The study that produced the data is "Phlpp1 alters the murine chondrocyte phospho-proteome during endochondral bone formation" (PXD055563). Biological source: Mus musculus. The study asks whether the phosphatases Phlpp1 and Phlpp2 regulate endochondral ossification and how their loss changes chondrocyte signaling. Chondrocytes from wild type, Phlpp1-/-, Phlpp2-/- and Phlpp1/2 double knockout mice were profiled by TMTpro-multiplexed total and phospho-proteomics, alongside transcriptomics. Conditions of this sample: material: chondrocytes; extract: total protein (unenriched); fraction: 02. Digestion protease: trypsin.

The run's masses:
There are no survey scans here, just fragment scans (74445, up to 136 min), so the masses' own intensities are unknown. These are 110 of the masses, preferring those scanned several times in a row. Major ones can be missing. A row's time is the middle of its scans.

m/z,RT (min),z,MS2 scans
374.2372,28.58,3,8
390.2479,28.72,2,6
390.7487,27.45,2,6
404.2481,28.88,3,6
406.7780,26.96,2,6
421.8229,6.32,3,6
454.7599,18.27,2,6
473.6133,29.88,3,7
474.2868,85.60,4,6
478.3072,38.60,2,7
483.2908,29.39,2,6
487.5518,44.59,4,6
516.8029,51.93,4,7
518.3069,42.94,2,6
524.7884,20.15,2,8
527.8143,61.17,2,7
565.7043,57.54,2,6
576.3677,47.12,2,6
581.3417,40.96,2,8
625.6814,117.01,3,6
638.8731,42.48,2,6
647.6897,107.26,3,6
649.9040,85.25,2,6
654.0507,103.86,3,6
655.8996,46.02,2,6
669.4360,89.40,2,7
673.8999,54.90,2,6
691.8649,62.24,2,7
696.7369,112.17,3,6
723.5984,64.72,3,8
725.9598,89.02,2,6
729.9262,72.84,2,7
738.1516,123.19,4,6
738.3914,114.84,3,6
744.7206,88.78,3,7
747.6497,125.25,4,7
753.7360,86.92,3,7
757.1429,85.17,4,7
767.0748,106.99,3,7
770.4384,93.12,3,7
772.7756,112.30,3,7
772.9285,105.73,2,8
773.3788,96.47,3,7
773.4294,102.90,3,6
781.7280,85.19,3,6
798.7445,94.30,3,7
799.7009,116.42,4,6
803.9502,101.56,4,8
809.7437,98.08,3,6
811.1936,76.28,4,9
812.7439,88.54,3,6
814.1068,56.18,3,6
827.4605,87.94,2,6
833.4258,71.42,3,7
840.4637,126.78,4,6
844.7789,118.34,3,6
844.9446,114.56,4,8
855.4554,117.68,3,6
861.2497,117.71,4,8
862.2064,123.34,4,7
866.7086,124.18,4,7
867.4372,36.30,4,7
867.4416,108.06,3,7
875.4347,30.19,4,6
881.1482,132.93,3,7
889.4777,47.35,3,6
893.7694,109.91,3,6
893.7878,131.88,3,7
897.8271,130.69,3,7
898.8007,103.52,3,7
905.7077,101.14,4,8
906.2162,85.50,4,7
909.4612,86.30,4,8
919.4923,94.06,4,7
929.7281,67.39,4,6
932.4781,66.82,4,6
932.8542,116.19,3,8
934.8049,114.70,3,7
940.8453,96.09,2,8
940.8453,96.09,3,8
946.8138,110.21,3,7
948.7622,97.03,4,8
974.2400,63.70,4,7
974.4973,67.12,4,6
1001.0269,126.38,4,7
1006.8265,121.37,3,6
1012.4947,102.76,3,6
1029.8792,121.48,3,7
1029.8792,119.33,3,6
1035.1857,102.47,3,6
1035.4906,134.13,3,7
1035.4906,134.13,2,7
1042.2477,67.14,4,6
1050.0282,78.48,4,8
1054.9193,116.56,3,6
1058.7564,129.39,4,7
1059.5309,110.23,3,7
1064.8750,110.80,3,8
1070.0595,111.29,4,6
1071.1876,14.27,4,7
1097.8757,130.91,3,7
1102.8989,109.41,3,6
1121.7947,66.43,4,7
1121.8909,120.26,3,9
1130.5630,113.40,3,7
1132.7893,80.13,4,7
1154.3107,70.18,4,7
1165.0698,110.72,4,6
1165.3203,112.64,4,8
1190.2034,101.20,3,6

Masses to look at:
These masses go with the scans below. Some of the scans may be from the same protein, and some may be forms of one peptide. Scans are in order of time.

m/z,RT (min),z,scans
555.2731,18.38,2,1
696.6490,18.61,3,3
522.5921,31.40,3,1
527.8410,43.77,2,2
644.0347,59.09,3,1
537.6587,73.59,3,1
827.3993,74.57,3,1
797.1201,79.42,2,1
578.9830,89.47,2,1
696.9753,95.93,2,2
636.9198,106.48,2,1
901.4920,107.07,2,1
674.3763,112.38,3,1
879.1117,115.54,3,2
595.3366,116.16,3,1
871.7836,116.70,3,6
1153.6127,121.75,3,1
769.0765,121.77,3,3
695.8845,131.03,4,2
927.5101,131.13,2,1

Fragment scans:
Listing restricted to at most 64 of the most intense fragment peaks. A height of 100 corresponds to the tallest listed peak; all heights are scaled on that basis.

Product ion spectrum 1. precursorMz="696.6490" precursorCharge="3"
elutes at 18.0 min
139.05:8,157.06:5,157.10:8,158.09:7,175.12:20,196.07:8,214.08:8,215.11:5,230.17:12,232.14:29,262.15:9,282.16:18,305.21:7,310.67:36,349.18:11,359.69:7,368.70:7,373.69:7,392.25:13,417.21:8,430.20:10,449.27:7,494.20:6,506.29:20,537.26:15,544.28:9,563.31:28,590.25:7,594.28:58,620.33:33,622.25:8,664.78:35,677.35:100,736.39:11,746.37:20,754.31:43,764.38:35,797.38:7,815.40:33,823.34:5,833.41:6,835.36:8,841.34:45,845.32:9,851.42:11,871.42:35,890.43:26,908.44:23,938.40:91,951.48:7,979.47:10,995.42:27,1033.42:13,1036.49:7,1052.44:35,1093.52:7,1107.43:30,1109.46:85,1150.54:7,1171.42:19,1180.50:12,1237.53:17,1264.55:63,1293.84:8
Best hit: [+304.2071]-SGGGGGSSGAGGGPSC[+57.0215]GTSSSR
Estimated probability: 99%
Lower-ranked matches: n/a
Ions assigned: 175.12 (y1), 262.15 (y2), 349.18 (y3), 537.26 (y5), 594.28 (y6), 754.31 (y7), 841.34 (y8), 938.40 (y9), 995.42 (y10), 1052.44 (y11), 1109.46 (y12), 1180.50 (y13), 1237.53 (y14), 392.25 (b1), 449.27 (b2), 506.29 (b3), 563.31 (b4), 620.33 (b5), 677.35 (b6), 764.38 (b7), 851.42 (b8), 908.44 (b9), 979.47 (b10), 1036.49 (b11), 1093.52 (b12), 1150.54 (b13), 158.09 (y1-17), 823.34 (y8-18), 746.37 (b7-18), 833.41 (b8-18), 890.43 (b9-18), 736.39 (a7), 951.48 (a10), 305.21 (cleaved tag)

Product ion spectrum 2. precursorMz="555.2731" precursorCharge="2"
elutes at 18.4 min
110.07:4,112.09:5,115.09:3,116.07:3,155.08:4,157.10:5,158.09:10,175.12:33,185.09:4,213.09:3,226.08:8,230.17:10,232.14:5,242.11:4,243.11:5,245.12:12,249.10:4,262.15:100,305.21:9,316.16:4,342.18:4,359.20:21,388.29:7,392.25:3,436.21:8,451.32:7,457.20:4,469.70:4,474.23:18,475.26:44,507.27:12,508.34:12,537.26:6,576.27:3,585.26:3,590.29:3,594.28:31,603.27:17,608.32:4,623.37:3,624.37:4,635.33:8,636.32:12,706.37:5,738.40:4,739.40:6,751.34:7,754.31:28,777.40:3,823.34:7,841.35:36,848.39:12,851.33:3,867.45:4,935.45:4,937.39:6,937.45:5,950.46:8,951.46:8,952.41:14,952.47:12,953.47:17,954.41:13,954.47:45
Best hit: [+304.2071]-SDEPDSR
Estimated probability: 55%
Lower-ranked matches: n/a
Ions assigned: 175.12 (y1), 262.15 (y2), 474.23 (y4), 603.27 (y5), 392.25 (b1), 507.27 (b2), 636.32 (b3), 848.39 (b5), 158.09 (y1-17), 245.12 (y2-17), 457.20 (y4-17), 585.26 (y5-18), 608.32 (a3), 112.09 (Imm-R-17), 305.21 (cleaved tag)

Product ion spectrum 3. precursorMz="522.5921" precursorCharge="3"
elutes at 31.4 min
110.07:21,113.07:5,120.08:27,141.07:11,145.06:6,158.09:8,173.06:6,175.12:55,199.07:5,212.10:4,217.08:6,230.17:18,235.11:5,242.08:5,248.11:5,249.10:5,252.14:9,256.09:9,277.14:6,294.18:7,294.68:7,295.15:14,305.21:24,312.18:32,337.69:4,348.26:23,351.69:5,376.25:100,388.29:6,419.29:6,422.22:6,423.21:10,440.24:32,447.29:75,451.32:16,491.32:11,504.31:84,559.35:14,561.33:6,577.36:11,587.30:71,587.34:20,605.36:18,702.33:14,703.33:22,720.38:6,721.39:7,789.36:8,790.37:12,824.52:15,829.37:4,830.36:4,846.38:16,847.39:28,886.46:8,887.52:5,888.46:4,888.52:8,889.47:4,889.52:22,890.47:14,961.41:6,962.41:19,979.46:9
Best hit: [+304.2071]-AAGTDGSDFQHR
Estimated probability: 99%
Lower-ranked matches: n/a
Ions assigned: 175.12 (y1), 312.18 (y2), 440.24 (y3), 587.30 (y4), 702.33 (y5), 789.36 (y6), 846.38 (y7), 961.41 (y8), 376.25 (b1), 447.29 (b2), 504.31 (b3), 605.36 (b4), 720.38 (b5), 979.46 (b8), 158.09 (y1-17), 295.15 (y2-17), 422.22 (y3-18), 423.21 (y3-17), 587.34 (b4-18), 348.26 (a1), 419.29 (a2), 577.36 (a4), 145.06 (GS internal), 173.06 (DG internal), 199.07 (TD-18 internal), 217.08 (TD internal), 110.07 (Imm-H), 120.08 (Imm-F), 305.21 (cleaved tag)

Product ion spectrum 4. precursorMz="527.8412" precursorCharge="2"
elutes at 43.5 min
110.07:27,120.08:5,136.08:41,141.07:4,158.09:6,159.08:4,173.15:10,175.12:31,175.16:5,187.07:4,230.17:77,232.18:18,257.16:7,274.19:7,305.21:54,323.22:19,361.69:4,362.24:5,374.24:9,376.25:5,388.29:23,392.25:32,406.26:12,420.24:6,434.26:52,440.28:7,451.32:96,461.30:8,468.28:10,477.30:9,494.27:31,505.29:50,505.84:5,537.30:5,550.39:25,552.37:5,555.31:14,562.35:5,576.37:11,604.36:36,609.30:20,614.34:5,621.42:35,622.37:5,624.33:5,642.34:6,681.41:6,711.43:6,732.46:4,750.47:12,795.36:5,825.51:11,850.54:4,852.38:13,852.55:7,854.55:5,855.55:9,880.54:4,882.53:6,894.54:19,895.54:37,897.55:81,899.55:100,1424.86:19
Best hit: none found

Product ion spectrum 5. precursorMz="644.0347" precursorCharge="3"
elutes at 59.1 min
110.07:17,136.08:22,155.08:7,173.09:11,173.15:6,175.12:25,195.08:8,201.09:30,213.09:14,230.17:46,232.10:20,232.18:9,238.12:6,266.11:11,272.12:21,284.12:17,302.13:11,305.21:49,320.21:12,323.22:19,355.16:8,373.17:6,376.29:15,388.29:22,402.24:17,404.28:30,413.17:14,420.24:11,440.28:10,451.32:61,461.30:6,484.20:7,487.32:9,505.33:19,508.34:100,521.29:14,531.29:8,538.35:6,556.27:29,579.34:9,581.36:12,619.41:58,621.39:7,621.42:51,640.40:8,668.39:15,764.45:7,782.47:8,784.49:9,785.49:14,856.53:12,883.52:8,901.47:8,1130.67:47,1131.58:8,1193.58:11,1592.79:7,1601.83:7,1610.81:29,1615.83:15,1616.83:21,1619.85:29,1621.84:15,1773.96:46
Best hit: [+304.2071]-K[+304.2071]YEQIEEGAVR
Estimated probability: 90%
Lower-ranked matches: n/a
Ions assigned: 175.12 (y1), 402.24 (y4), 531.29 (y5), 901.47 (y8), 1193.58 (y10), 579.34 (b4^2), 136.08 (Imm-Y), 305.21 (cleaved tag)

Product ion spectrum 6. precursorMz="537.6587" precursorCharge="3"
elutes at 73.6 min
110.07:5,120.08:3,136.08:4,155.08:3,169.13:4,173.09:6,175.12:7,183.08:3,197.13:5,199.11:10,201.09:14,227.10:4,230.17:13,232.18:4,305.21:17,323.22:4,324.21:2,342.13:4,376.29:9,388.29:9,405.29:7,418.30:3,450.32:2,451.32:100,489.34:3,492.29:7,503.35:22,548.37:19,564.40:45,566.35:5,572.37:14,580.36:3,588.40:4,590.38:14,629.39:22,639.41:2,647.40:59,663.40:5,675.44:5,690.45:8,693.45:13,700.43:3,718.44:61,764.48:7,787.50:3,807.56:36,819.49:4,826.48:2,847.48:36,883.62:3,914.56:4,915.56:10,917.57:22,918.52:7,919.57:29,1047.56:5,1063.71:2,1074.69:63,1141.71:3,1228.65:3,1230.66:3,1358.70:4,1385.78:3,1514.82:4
Best hit: [+304.2071]-VVSGAEAELK[+304.2071]
Estimated probability: 99%
Lower-ranked matches: n/a
Ions assigned: 451.32 (y1), 564.40 (y2), 693.45 (y3), 764.48 (y4), 503.35 (b2), 590.38 (b3), 647.40 (b4), 718.44 (b5), 847.48 (b6), 918.52 (b7), 1047.56 (b8), 675.44 (y3-18), 572.37 (b3-18), 629.39 (b4-18), 700.43 (b5-18), 376.29 (a1), 690.45 (a5), 819.49 (a6), 173.09 (AE-28 internal), 183.08 (AE-18 internal), 201.09 (AE internal), 305.21 (cleaved tag)

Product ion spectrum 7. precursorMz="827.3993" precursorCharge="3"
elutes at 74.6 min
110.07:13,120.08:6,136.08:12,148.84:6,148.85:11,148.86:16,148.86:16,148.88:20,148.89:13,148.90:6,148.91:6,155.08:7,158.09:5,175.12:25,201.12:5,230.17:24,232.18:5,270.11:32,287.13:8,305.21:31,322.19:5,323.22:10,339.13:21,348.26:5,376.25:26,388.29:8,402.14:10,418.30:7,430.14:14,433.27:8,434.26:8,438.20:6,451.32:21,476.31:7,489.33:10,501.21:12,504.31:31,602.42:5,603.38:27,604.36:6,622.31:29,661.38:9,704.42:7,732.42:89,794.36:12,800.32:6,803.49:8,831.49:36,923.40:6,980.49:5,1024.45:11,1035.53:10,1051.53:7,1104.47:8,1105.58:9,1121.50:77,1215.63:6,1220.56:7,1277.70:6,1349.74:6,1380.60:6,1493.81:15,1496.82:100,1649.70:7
Best hit: [+304.2071]-AGAVEVPGDC[+57.0215]VPTEGDYHFR
Estimated probability: 99%
Lower-ranked matches: n/a
Ions assigned: 175.12 (y1), 322.19 (y2), 622.31 (y4), 794.36 (y6), 923.40 (y7), 1024.45 (y8), 1121.50 (y9), 1220.56 (y10), 1380.60 (y11), 1649.70 (y14), 376.25 (b1), 433.27 (b2), 504.31 (b3), 603.38 (b4), 732.42 (b5), 831.49 (b6), 158.09 (y1-17), 1104.47 (y9-17), 348.26 (a1), 476.31 (a3), 704.42 (a5), 803.49 (a6), 155.08 (PG internal), 270.11 (PGD internal), 430.14 (PGDC[+57.0215] internal), 110.07 (Imm-H), 120.08 (Imm-F), 136.08 (Imm-Y), 305.21 (cleaved tag)

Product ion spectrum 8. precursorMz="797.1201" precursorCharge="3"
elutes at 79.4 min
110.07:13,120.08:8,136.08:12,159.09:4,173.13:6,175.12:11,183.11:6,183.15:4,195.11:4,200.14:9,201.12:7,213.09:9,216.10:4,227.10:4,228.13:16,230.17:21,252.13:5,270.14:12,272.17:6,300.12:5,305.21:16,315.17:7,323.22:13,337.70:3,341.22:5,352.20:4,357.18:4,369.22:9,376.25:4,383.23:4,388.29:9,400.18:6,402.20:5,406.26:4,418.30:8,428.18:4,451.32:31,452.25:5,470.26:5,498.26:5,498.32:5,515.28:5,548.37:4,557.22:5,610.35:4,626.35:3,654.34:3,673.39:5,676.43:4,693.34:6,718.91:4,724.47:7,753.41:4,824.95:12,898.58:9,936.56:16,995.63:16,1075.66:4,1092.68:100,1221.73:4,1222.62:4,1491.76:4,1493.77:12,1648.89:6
Best hit: LSSLNIIPDSGAEPPPK[+304.2071]PPR
Estimated probability: 99%
Lower-ranked matches: n/a
Ions assigned: 175.12 (y1), 272.17 (y2), 369.22 (y3), 898.58 (y5), 995.63 (y6), 498.32 (y6^2), 1092.68 (y7), 1221.73 (y8), 718.91 (y11^2), 1648.89 (y13), 824.95 (y13^2), 201.12 (b2), 515.28 (b5), 1491.76 (b15), 352.20 (y3-17), 1075.66 (y7-17), 183.11 (b2-18), 270.14 (b3-18), 383.23 (b4-18), 498.26 (b5-17), 610.35 (b6-18), 173.13 (a2), 195.11 (PP internal), 200.14 (LN-28 internal), 213.09 (PD internal), 216.10 (SGA internal), 227.10 (EP internal), 228.13 (LN internal), 300.12 (PDS internal), 315.17 (SLN internal), 341.22 (LNI internal), 402.20 (SSLN internal), 428.18 (PDSGA internal), 557.22 (PDSGAE internal), 724.47 (PPPK[+304.2071] internal), 305.21 (cleaved tag)

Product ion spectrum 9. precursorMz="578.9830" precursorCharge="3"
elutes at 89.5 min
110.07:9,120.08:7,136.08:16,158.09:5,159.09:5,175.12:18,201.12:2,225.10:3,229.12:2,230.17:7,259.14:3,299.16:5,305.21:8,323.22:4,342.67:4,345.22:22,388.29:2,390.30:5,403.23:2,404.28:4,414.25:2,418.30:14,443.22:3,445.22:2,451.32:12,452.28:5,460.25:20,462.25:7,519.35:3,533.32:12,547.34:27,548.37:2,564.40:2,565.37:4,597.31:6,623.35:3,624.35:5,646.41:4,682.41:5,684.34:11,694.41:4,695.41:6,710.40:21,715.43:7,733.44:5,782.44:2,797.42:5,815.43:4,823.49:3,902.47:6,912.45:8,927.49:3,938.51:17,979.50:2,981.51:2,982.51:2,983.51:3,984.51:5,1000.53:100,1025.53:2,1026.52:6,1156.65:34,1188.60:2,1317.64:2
Best hit: [+304.2071]-IEYLDLSHN[+0.9840]GLR
Estimated probability: 99%
Lower-ranked matches: n/a
Ions assigned: 175.12 (y1), 345.22 (y3), 460.25 (y4), 597.31 (y5), 299.16 (y5^2), 684.34 (y6), 342.67 (y6^2), 797.42 (y7), 912.45 (y8), 1025.53 (y9), 1188.60 (y10), 1317.64 (y11), 418.30 (b1), 547.34 (b2), 710.40 (b3), 823.49 (b4), 938.51 (b5), 158.09 (y1-17), 443.22 (y4-17), 390.30 (a1), 519.35 (a2), 682.41 (a3), 201.12 (LS internal), 225.10 (SH internal), 229.12 (LD internal), 110.07 (Imm-H), 136.08 (Imm-Y), 305.21 (cleaved tag)

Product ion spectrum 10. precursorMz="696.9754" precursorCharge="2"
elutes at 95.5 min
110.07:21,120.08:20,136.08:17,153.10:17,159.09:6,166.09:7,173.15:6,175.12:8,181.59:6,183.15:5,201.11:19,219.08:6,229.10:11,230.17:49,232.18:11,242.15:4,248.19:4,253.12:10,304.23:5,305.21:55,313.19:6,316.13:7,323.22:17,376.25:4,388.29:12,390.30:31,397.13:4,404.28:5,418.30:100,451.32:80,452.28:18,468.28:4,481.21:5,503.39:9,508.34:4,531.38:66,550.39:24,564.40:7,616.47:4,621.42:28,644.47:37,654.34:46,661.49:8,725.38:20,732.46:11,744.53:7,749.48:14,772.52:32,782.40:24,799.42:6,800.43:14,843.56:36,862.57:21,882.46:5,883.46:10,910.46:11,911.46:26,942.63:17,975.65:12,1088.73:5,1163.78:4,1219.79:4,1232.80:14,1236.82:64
Best hit: [+304.2071]-LILQAVK[+304.2071]
Estimated probability: 65%
Lower-ranked matches: [+304.2071]-IILQAVK[+304.2071] (25%)
Ions assigned for the leading candidate: 451.32 (y1), 550.39 (y2), 621.42 (y3), 749.48 (y4), 862.57 (y5), 975.65 (y6), 418.30 (b1), 531.38 (b2), 644.47 (b3), 772.52 (b4), 843.56 (b5), 942.63 (b6), 732.46 (y4-17), 390.30 (a1), 503.39 (a2), 616.47 (a3), 744.53 (a4), 242.15 (LQ internal), 313.19 (LQA internal), 305.21 (cleaved tag)

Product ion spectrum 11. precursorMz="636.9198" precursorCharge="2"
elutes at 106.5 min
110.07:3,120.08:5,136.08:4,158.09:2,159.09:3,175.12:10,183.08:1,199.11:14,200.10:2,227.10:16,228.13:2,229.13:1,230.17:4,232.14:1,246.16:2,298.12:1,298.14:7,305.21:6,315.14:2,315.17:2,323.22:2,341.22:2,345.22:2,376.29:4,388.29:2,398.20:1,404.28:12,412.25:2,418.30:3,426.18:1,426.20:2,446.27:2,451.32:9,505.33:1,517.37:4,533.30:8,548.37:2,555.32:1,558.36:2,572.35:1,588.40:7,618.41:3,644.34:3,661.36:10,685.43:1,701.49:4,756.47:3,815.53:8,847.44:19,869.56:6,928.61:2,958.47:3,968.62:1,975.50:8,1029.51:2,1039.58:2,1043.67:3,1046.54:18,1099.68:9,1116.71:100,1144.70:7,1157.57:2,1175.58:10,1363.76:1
Best hit: [+304.2071]-VLAINILGR
Estimated probability: 99%
Lower-ranked matches: n/a
Ions assigned: 175.12 (y1), 232.14 (y2), 345.22 (y3), 572.35 (y5), 685.43 (y6), 756.47 (y7), 869.56 (y8), 404.28 (b1), 517.37 (b2), 588.40 (b3), 701.49 (b4), 815.53 (b5), 928.61 (b6), 158.09 (y1-17), 555.32 (y5-17), 376.29 (a1), 305.21 (cleaved tag)

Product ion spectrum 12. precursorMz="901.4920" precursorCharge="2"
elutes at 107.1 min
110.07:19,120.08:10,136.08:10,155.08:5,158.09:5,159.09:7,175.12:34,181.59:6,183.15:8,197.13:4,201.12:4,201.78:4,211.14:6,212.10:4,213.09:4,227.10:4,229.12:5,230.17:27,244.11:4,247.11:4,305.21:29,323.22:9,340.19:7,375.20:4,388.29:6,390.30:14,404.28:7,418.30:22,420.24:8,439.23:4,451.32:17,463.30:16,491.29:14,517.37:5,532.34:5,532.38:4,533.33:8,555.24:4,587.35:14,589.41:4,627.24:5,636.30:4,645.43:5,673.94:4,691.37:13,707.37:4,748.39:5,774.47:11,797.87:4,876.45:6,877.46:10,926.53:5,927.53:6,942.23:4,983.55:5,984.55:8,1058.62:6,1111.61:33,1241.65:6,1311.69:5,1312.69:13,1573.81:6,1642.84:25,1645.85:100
Best hit: [+304.2071]-WAEGAGPLEVLAER
Estimated probability: 99%
Lower-ranked matches: n/a
Ions assigned: 175.12 (y1), 375.20 (y3), 587.35 (y5), 926.53 (y8), 983.55 (y9), 1111.61 (y11), 1311.69 (y13), 491.29 (b1), 691.37 (b3), 748.39 (b4), 876.45 (b6), 158.09 (y1-17), 463.30 (a1), 340.19 (PLE internal), 159.09 (Imm-W), 305.21 (cleaved tag)

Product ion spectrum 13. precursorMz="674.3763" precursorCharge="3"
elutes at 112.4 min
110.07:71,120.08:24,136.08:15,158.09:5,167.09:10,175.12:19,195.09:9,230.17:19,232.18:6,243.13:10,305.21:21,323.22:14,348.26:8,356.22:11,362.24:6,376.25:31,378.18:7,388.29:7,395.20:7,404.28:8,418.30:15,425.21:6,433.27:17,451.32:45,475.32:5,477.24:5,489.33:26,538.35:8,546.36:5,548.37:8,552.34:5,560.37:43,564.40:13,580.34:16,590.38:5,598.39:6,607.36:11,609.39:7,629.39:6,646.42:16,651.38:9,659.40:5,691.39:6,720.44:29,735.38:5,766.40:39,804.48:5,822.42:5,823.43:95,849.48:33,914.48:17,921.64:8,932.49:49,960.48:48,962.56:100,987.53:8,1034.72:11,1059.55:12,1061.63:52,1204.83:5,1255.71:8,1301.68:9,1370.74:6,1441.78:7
Best hit: [+304.2071]-GAFADGHVLELLVGYR
Estimated probability: 99%
Lower-ranked matches: n/a
Ions assigned: 175.12 (y1), 395.20 (y3), 607.36 (y5), 720.44 (y6), 849.48 (y7), 962.56 (y8), 1061.63 (y9), 1255.71 (y11), 1370.74 (y12), 1441.78 (y13), 362.24 (b1), 433.27 (b2), 580.34 (b3), 651.38 (b4), 766.40 (b5), 823.43 (b6), 960.48 (b7), 1059.55 (b8), 1301.68 (b10), 158.09 (y1-17), 378.18 (y3-17), 477.24 (y4-17), 552.34 (a3), 932.49 (a7), 167.09 (GH-28 internal), 195.09 (GH internal), 243.13 (LE internal), 356.22 (LEL internal), 110.07 (Imm-H), 120.08 (Imm-F), 136.08 (Imm-Y), 305.21 (cleaved tag)

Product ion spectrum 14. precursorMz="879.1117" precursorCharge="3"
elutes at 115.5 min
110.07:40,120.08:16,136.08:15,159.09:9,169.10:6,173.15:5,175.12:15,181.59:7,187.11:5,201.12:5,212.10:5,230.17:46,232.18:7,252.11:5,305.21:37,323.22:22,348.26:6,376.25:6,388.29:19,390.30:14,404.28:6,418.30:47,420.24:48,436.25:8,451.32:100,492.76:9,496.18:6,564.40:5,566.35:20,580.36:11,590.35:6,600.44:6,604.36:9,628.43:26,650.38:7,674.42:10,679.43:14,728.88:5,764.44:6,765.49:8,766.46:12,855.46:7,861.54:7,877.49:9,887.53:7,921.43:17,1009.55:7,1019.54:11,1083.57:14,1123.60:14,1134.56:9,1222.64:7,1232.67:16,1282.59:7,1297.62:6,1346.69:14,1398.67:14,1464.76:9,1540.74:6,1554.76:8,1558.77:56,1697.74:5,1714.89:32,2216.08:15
Best hit: [+304.2071]-DPTGMDPDDIWQLSSSLK[+304.2071] with a sodium ion in place of a proton (+21.982 Da); the site is not settled
Estimated probability: 35%
Lower-ranked matches: n/a
Ions assigned: 451.32 (y1), 564.40 (y2), 1714.89 (y12), 2216.08 (y17), 420.24 (b1), 921.43 (b6), 1697.74 (b12), 590.35 (a3), 159.09 (Imm-W), 305.21 (cleaved tag)

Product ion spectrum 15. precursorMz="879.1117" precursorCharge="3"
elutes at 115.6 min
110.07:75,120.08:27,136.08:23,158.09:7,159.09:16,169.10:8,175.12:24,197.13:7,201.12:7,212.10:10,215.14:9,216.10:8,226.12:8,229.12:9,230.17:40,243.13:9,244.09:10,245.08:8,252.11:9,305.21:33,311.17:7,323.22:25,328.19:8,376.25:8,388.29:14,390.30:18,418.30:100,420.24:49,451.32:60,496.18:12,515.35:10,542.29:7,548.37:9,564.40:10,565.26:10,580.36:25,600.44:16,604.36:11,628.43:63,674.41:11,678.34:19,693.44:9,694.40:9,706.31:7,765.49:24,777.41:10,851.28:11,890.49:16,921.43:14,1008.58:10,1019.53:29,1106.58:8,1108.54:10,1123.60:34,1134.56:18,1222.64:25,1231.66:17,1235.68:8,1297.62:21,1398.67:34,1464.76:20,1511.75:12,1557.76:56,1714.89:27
Best hit: [+304.2071]-DPTGMDPDDIWQLSSSLK[+304.2071] and a sodium ion in place of a proton (+21.982 Da), position not fixed by the fragments
Estimated probability: 35%
Lower-ranked matches: n/a
Ions assigned: 451.32 (y1), 564.40 (y2), 1714.89 (y12), 1108.54 (y17^2), 420.24 (b1), 921.43 (b6), 159.09 (Imm-W), 305.21 (cleaved tag)

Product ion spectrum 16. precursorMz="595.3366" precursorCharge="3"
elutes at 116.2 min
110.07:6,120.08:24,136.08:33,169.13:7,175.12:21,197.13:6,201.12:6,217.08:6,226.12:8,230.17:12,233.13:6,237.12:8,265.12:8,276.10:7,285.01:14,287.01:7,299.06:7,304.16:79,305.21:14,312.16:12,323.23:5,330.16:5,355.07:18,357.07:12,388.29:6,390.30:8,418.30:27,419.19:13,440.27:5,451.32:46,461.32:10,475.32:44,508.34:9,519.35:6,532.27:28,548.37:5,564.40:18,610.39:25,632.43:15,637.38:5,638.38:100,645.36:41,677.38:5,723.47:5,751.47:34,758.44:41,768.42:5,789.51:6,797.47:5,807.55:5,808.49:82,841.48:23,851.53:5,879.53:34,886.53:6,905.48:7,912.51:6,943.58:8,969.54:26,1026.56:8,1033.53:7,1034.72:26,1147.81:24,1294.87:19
Best hit: [+304.2071]-IGYLGAM[+15.9949]LLLDER
Estimated probability: 99%
Lower-ranked matches: n/a
Ions assigned: 175.12 (y1), 304.16 (y2), 419.19 (y3), 532.27 (y4), 645.36 (y5), 758.44 (y6), 905.48 (y7), 1033.53 (y9), 418.30 (b1), 475.32 (b2), 638.38 (b3), 751.47 (b4), 808.49 (b5), 879.53 (b6), 1026.56 (b7), 841.48 (y7-64), 912.51 (y8-64), 969.54 (y9-64), 390.30 (a1), 610.39 (a3), 723.47 (a4), 851.53 (a6), 276.10 (GAM[+15.9949] internal), 136.08 (Imm-Y), 305.21 (cleaved tag)

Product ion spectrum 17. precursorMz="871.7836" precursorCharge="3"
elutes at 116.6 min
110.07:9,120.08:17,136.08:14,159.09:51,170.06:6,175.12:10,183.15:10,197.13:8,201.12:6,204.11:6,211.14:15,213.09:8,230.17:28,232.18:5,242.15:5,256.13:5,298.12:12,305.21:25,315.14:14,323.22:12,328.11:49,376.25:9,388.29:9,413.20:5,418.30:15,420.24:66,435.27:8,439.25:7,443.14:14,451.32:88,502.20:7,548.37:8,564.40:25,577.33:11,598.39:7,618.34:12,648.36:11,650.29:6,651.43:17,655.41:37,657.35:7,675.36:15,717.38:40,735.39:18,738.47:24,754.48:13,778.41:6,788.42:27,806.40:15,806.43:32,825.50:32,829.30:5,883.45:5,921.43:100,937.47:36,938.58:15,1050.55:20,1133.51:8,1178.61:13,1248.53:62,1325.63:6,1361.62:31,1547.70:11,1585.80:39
Best hit: [+304.2071]-DPTGMDPDDIWQLSSSLK[+304.2071]
Estimated probability: 99%
Lower-ranked matches: n/a
Ions assigned: 451.32 (y1), 564.40 (y2), 651.43 (y3), 738.47 (y4), 825.50 (y5), 938.58 (y6), 420.24 (b1), 618.34 (b3), 675.36 (b4), 806.40 (b5), 921.43 (b6), 1133.51 (b8), 1248.53 (b9), 1361.62 (b10), 1547.70 (b11), 657.35 (b4-18), 778.41 (a5), 201.12 (LS internal), 213.09 (DP internal), 242.15 (QL internal), 256.13 (PTG internal), 315.14 (WQ internal), 328.11 (DPD internal), 443.14 (DPDD internal), 502.20 (PTGMD internal), 159.09 (Imm-W), 305.21 (cleaved tag)

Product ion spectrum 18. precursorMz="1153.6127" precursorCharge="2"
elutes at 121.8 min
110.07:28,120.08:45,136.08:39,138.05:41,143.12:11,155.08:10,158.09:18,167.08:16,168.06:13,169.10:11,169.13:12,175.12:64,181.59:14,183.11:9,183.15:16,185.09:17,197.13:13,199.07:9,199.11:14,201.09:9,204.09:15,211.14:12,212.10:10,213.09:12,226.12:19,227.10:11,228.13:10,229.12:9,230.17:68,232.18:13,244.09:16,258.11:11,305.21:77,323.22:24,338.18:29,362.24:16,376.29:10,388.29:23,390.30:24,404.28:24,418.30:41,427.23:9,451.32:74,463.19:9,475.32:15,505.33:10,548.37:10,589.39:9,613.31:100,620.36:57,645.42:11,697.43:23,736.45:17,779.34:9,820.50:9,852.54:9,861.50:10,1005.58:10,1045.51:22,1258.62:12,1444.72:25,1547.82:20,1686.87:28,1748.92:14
Best hit: [+304.2071]-LSDLQSVNVGLFDQYFR with an M+1 precursor
Estimated probability: 98%
Lower-ranked matches: n/a
Ions assigned: 175.12 (y1), 613.31 (y4), 1045.51 (y8), 1258.62 (y10), 1444.72 (y12), 418.30 (b1), 505.33 (b2), 620.36 (b3), 861.50 (b5), 158.09 (y1-17), 390.30 (a1), 120.08 (Imm-F), 136.08 (Imm-Y), 305.21 (cleaved tag)

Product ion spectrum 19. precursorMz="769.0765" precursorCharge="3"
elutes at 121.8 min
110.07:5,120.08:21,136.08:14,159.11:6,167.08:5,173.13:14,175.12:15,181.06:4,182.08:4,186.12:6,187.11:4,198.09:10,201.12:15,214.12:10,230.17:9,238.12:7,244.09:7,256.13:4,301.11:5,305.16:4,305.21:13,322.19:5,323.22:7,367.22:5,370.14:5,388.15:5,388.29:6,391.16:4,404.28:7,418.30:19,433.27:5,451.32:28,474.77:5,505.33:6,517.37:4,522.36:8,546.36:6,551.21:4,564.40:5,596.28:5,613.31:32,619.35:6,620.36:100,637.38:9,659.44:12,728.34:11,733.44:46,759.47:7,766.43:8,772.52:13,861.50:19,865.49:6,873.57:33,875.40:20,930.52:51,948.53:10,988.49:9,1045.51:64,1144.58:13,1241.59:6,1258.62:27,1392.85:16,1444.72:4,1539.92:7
Best hit: [+304.2071]-LSDLQSVNVGLFDQYFR
Estimated probability: 99%
Lower-ranked matches: n/a
Ions assigned: 175.12 (y1), 322.19 (y2), 613.31 (y4), 728.34 (y5), 875.40 (y6), 988.49 (y7), 1045.51 (y8), 1144.58 (y9), 1258.62 (y10), 1444.72 (y12), 418.30 (b1), 505.33 (b2), 620.36 (b3), 733.44 (b4), 861.50 (b5), 948.53 (b6), 305.16 (y2-17), 596.28 (y4-17), 1241.59 (y10-17), 930.52 (b6-18), 159.11 (SV-28 internal), 186.12 (VN-28 internal), 187.11 (SV internal), 214.12 (VN internal), 244.09 (DQ internal), 391.16 (FDQ internal), 120.08 (Imm-F), 136.08 (Imm-Y), 305.21 (cleaved tag)

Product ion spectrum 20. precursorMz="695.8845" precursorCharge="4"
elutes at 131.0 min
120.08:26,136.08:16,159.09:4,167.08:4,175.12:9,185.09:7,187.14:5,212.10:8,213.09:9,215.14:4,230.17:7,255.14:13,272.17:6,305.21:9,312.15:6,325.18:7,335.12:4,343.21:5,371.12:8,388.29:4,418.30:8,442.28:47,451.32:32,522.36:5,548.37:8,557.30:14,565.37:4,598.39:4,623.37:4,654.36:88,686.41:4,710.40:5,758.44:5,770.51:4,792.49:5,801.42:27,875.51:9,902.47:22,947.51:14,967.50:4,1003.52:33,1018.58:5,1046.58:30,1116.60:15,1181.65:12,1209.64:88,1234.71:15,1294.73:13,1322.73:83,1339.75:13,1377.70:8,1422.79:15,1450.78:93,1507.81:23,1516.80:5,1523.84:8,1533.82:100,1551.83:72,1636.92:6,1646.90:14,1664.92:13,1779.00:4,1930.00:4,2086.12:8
Best hit: [+304.2071]-ERDLEVYLQTLLTTFPDVAPR
Estimated probability: 99%
Lower-ranked matches: n/a
Ions assigned: 175.12 (y1), 272.17 (y2), 343.21 (y3), 442.28 (y4), 557.30 (y5), 654.36 (y6), 801.42 (y7), 902.47 (y8), 1003.52 (y9), 1116.60 (y10), 947.51 (b5), 1046.58 (b6), 1209.64 (b7), 1322.73 (b8), 1450.78 (b9), 1551.83 (b10), 1664.92 (b11), 255.14 (y2-17), 1533.82 (b10-18), 1646.90 (b11-18), 1018.58 (a6), 1181.65 (a7), 1294.73 (a8), 1422.79 (a9), 1523.84 (a10), 1636.92 (a11), 185.09 (PD-28 internal), 187.14 (TL-28 internal), 213.09 (PD internal), 215.14 (TL internal), 312.15 (PDV internal), 120.08 (Imm-F), 136.08 (Imm-Y), 305.21 (cleaved tag)

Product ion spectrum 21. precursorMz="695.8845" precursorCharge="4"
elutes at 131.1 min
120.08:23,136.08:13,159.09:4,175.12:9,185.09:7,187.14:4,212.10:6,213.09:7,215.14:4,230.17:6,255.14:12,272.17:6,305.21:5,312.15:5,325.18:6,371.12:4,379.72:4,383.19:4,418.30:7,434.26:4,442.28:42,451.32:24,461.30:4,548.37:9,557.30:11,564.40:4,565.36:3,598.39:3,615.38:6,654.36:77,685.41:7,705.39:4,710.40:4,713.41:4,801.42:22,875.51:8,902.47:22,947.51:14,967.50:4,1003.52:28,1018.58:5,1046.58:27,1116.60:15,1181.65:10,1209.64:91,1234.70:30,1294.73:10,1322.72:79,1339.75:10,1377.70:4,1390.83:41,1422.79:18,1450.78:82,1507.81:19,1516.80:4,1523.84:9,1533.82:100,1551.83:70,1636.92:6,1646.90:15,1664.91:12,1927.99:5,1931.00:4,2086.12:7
The same precursor as scan 20 and at about the same time. Recurring here: scan 20's y2, y4, y5, y6, y7, y8, y9 and y10.
Best hit: [+304.2071]-ERDLEVYLQTLLTTFPDVAPR
Estimated probability: 99%
Lower-ranked matches: n/a
Ions assigned: 175.12 (y1), 272.17 (y2), 442.28 (y4), 557.30 (y5), 654.36 (y6), 801.42 (y7), 902.47 (y8), 1003.52 (y9), 1116.60 (y10), 434.26 (b1), 705.39 (b3), 947.51 (b5), 1046.58 (b6), 1209.64 (b7), 1322.72 (b8), 1450.78 (b9), 1551.83 (b10), 1664.91 (b11), 255.14 (y2-17), 1533.82 (b10-18), 1646.90 (b11-18), 1018.58 (a6), 1181.65 (a7), 1294.73 (a8), 1422.79 (a9), 1523.84 (a10), 1636.92 (a11), 185.09 (PD-28 internal), 187.14 (TL-28 internal), 213.09 (PD internal), 215.14 (TL internal), 312.15 (PDV internal), 383.19 (PDVA internal), 120.08 (Imm-F), 136.08 (Imm-Y), 305.21 (cleaved tag)

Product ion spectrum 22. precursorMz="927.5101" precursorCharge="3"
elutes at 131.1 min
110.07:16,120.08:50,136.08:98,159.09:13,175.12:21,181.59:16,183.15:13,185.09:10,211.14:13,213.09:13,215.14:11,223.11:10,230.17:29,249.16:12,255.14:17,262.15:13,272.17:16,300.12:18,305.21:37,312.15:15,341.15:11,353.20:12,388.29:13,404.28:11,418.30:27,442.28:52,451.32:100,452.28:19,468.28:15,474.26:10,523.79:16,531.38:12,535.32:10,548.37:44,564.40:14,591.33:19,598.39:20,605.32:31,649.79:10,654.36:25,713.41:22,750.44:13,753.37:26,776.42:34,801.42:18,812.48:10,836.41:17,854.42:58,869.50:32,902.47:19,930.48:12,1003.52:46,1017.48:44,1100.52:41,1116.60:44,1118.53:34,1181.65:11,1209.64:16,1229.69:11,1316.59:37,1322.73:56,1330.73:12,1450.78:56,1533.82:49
The same neutral mass as scan 20, in a different charge state and at about the same time. Recurring here: that scan's y1, y2, y4, y6, y7, y8, y9 and y10.
Best hit: [+304.2071]-ERDLEVYLQTLLTTFPDVAPR
Estimated probability: 99%
Lower-ranked matches: n/a
Ions assigned: 175.12 (y1), 272.17 (y2), 442.28 (y4), 654.36 (y6), 801.42 (y7), 902.47 (y8), 1003.52 (y9), 1116.60 (y10), 1229.69 (y11), 1330.73 (y12), 353.20 (b3^2), 474.26 (b5^2), 523.79 (b6^2), 1209.64 (b7), 605.32 (b7^2), 1322.73 (b8), 1450.78 (b9), 776.42 (b10^2), 255.14 (y2-17), 930.48 (b5-17), 1533.82 (b10-18), 1181.65 (a7), 185.09 (PD-28 internal), 213.09 (PD internal), 215.14 (TL internal), 312.15 (PDV internal), 120.08 (Imm-F), 136.08 (Imm-Y), 305.21 (cleaved tag)
Apparently also in the isolation window: [+304.2071]-FADDTYTESYISTIGVDFK[+304.2071], 3+, precursor 927.48. Ions: 451.32 (y1), 598.39 (y2), 713.41 (y3), 753.37 (b4), 812.48 (y4), 854.42 (b5), 869.50 (y5), 1017.48 (b6), 1118.53 (b7)

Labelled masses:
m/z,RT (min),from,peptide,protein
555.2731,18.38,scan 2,[+304.2071]-SDEPDSR (uncertain),"Mical1, if the peptide is right"
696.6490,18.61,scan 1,[+304.2071]-SGGGGGSSGAGGGPSC[+57.0215]GTSSSR,Spcs2
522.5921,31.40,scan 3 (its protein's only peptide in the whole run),[+304.2071]-AAGTDGSDFQHR,Jagn1 (rests on one peptide)
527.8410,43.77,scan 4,unknown,-
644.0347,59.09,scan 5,[+304.2071]-K[+304.2071]YEQIEEGAVR,Obsl1
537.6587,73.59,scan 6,[+304.2071]-VVSGAEAELK[+304.2071],Obsl1
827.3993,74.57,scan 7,[+304.2071]-AGAVEVPGDC[+57.0215]VPTEGDYHFR,Obsl1
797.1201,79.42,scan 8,LSSLNIIPDSGAEPPPK[+304.2071]PPR,Mical1
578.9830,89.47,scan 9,[+304.2071]-IEYLDLSHN[+0.9840]GLR,Nisch
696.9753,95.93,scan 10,[+304.2071]-LILQAVK[+304.2071] (I or L uncertain),Obsl1 (or a close relative)
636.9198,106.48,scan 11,[+304.2071]-VLAINILGR,Ap1g1
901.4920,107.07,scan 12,[+304.2071]-WAEGAGPLEVLAER,Mical1
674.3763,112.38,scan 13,[+304.2071]-GAFADGHVLELLVGYR,Nisch
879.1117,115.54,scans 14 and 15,"[+304.2071]-DPTGMDPDDIWQLSSSLK[+304.2071] plus a sodium ion in place of a proton (+21.982 Da), site not determined (only a guess)","Spcs2, if the peptide is right"
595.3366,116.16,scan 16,[+304.2071]-IGYLGAM[+15.9949]LLLDER,Ap1g1
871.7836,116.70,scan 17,[+304.2071]-DPTGMDPDDIWQLSSSLK[+304.2071],Spcs2
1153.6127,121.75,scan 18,[+304.2071]-LSDLQSVNVGLFDQYFR with an M+1 precursor,Nisch
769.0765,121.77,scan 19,[+304.2071]-LSDLQSVNVGLFDQYFR,Nisch
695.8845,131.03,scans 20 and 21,[+304.2071]-ERDLEVYLQTLLTTFPDVAPR,Nisch
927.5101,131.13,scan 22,[+304.2071]-ERDLEVYLQTLLTTFPDVAPR,Nisch

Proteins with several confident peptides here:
- Scans 1 and 17: 2 peptides of Signal peptidase complex subunit 2 (Spcs2, Q9CYN2). These scans cover residues 11-32 and 147-164 of its 226 residues. Scans 14 and 15 may belong here too.
- Scans 5, 6, 7 and 10: 4 peptides of Obscurin-like protein 1 (Obsl1, D3YYU8). These scans cover residues 23-32, 385-395, 572-591 and 681-687 of its 1804 residues. 1 of the peptides could also come from a close relative.
- Scans 8 and 12: 2 peptides of [F-actin]-monooxygenase MICAL1 (Mical1, Q8VDP3). These scans cover residues 423-436 and 800-819 of its 1048 residues. Scan 2 may belong here too.
- Scans 9, 13, 18, 19, 20, 21 and 22: 4 peptides of Nischarin (Nisch, Q80TM9). These scans cover residues 90-110, 314-325, 964-979 and 1318-1334 of its 1593 residues.
- Scans 11 and 16: 2 peptides of AP-1 complex subunit gamma-1 (Ap1g1, P22892). These scans cover residues 84-96 and 307-315 of its 822 residues.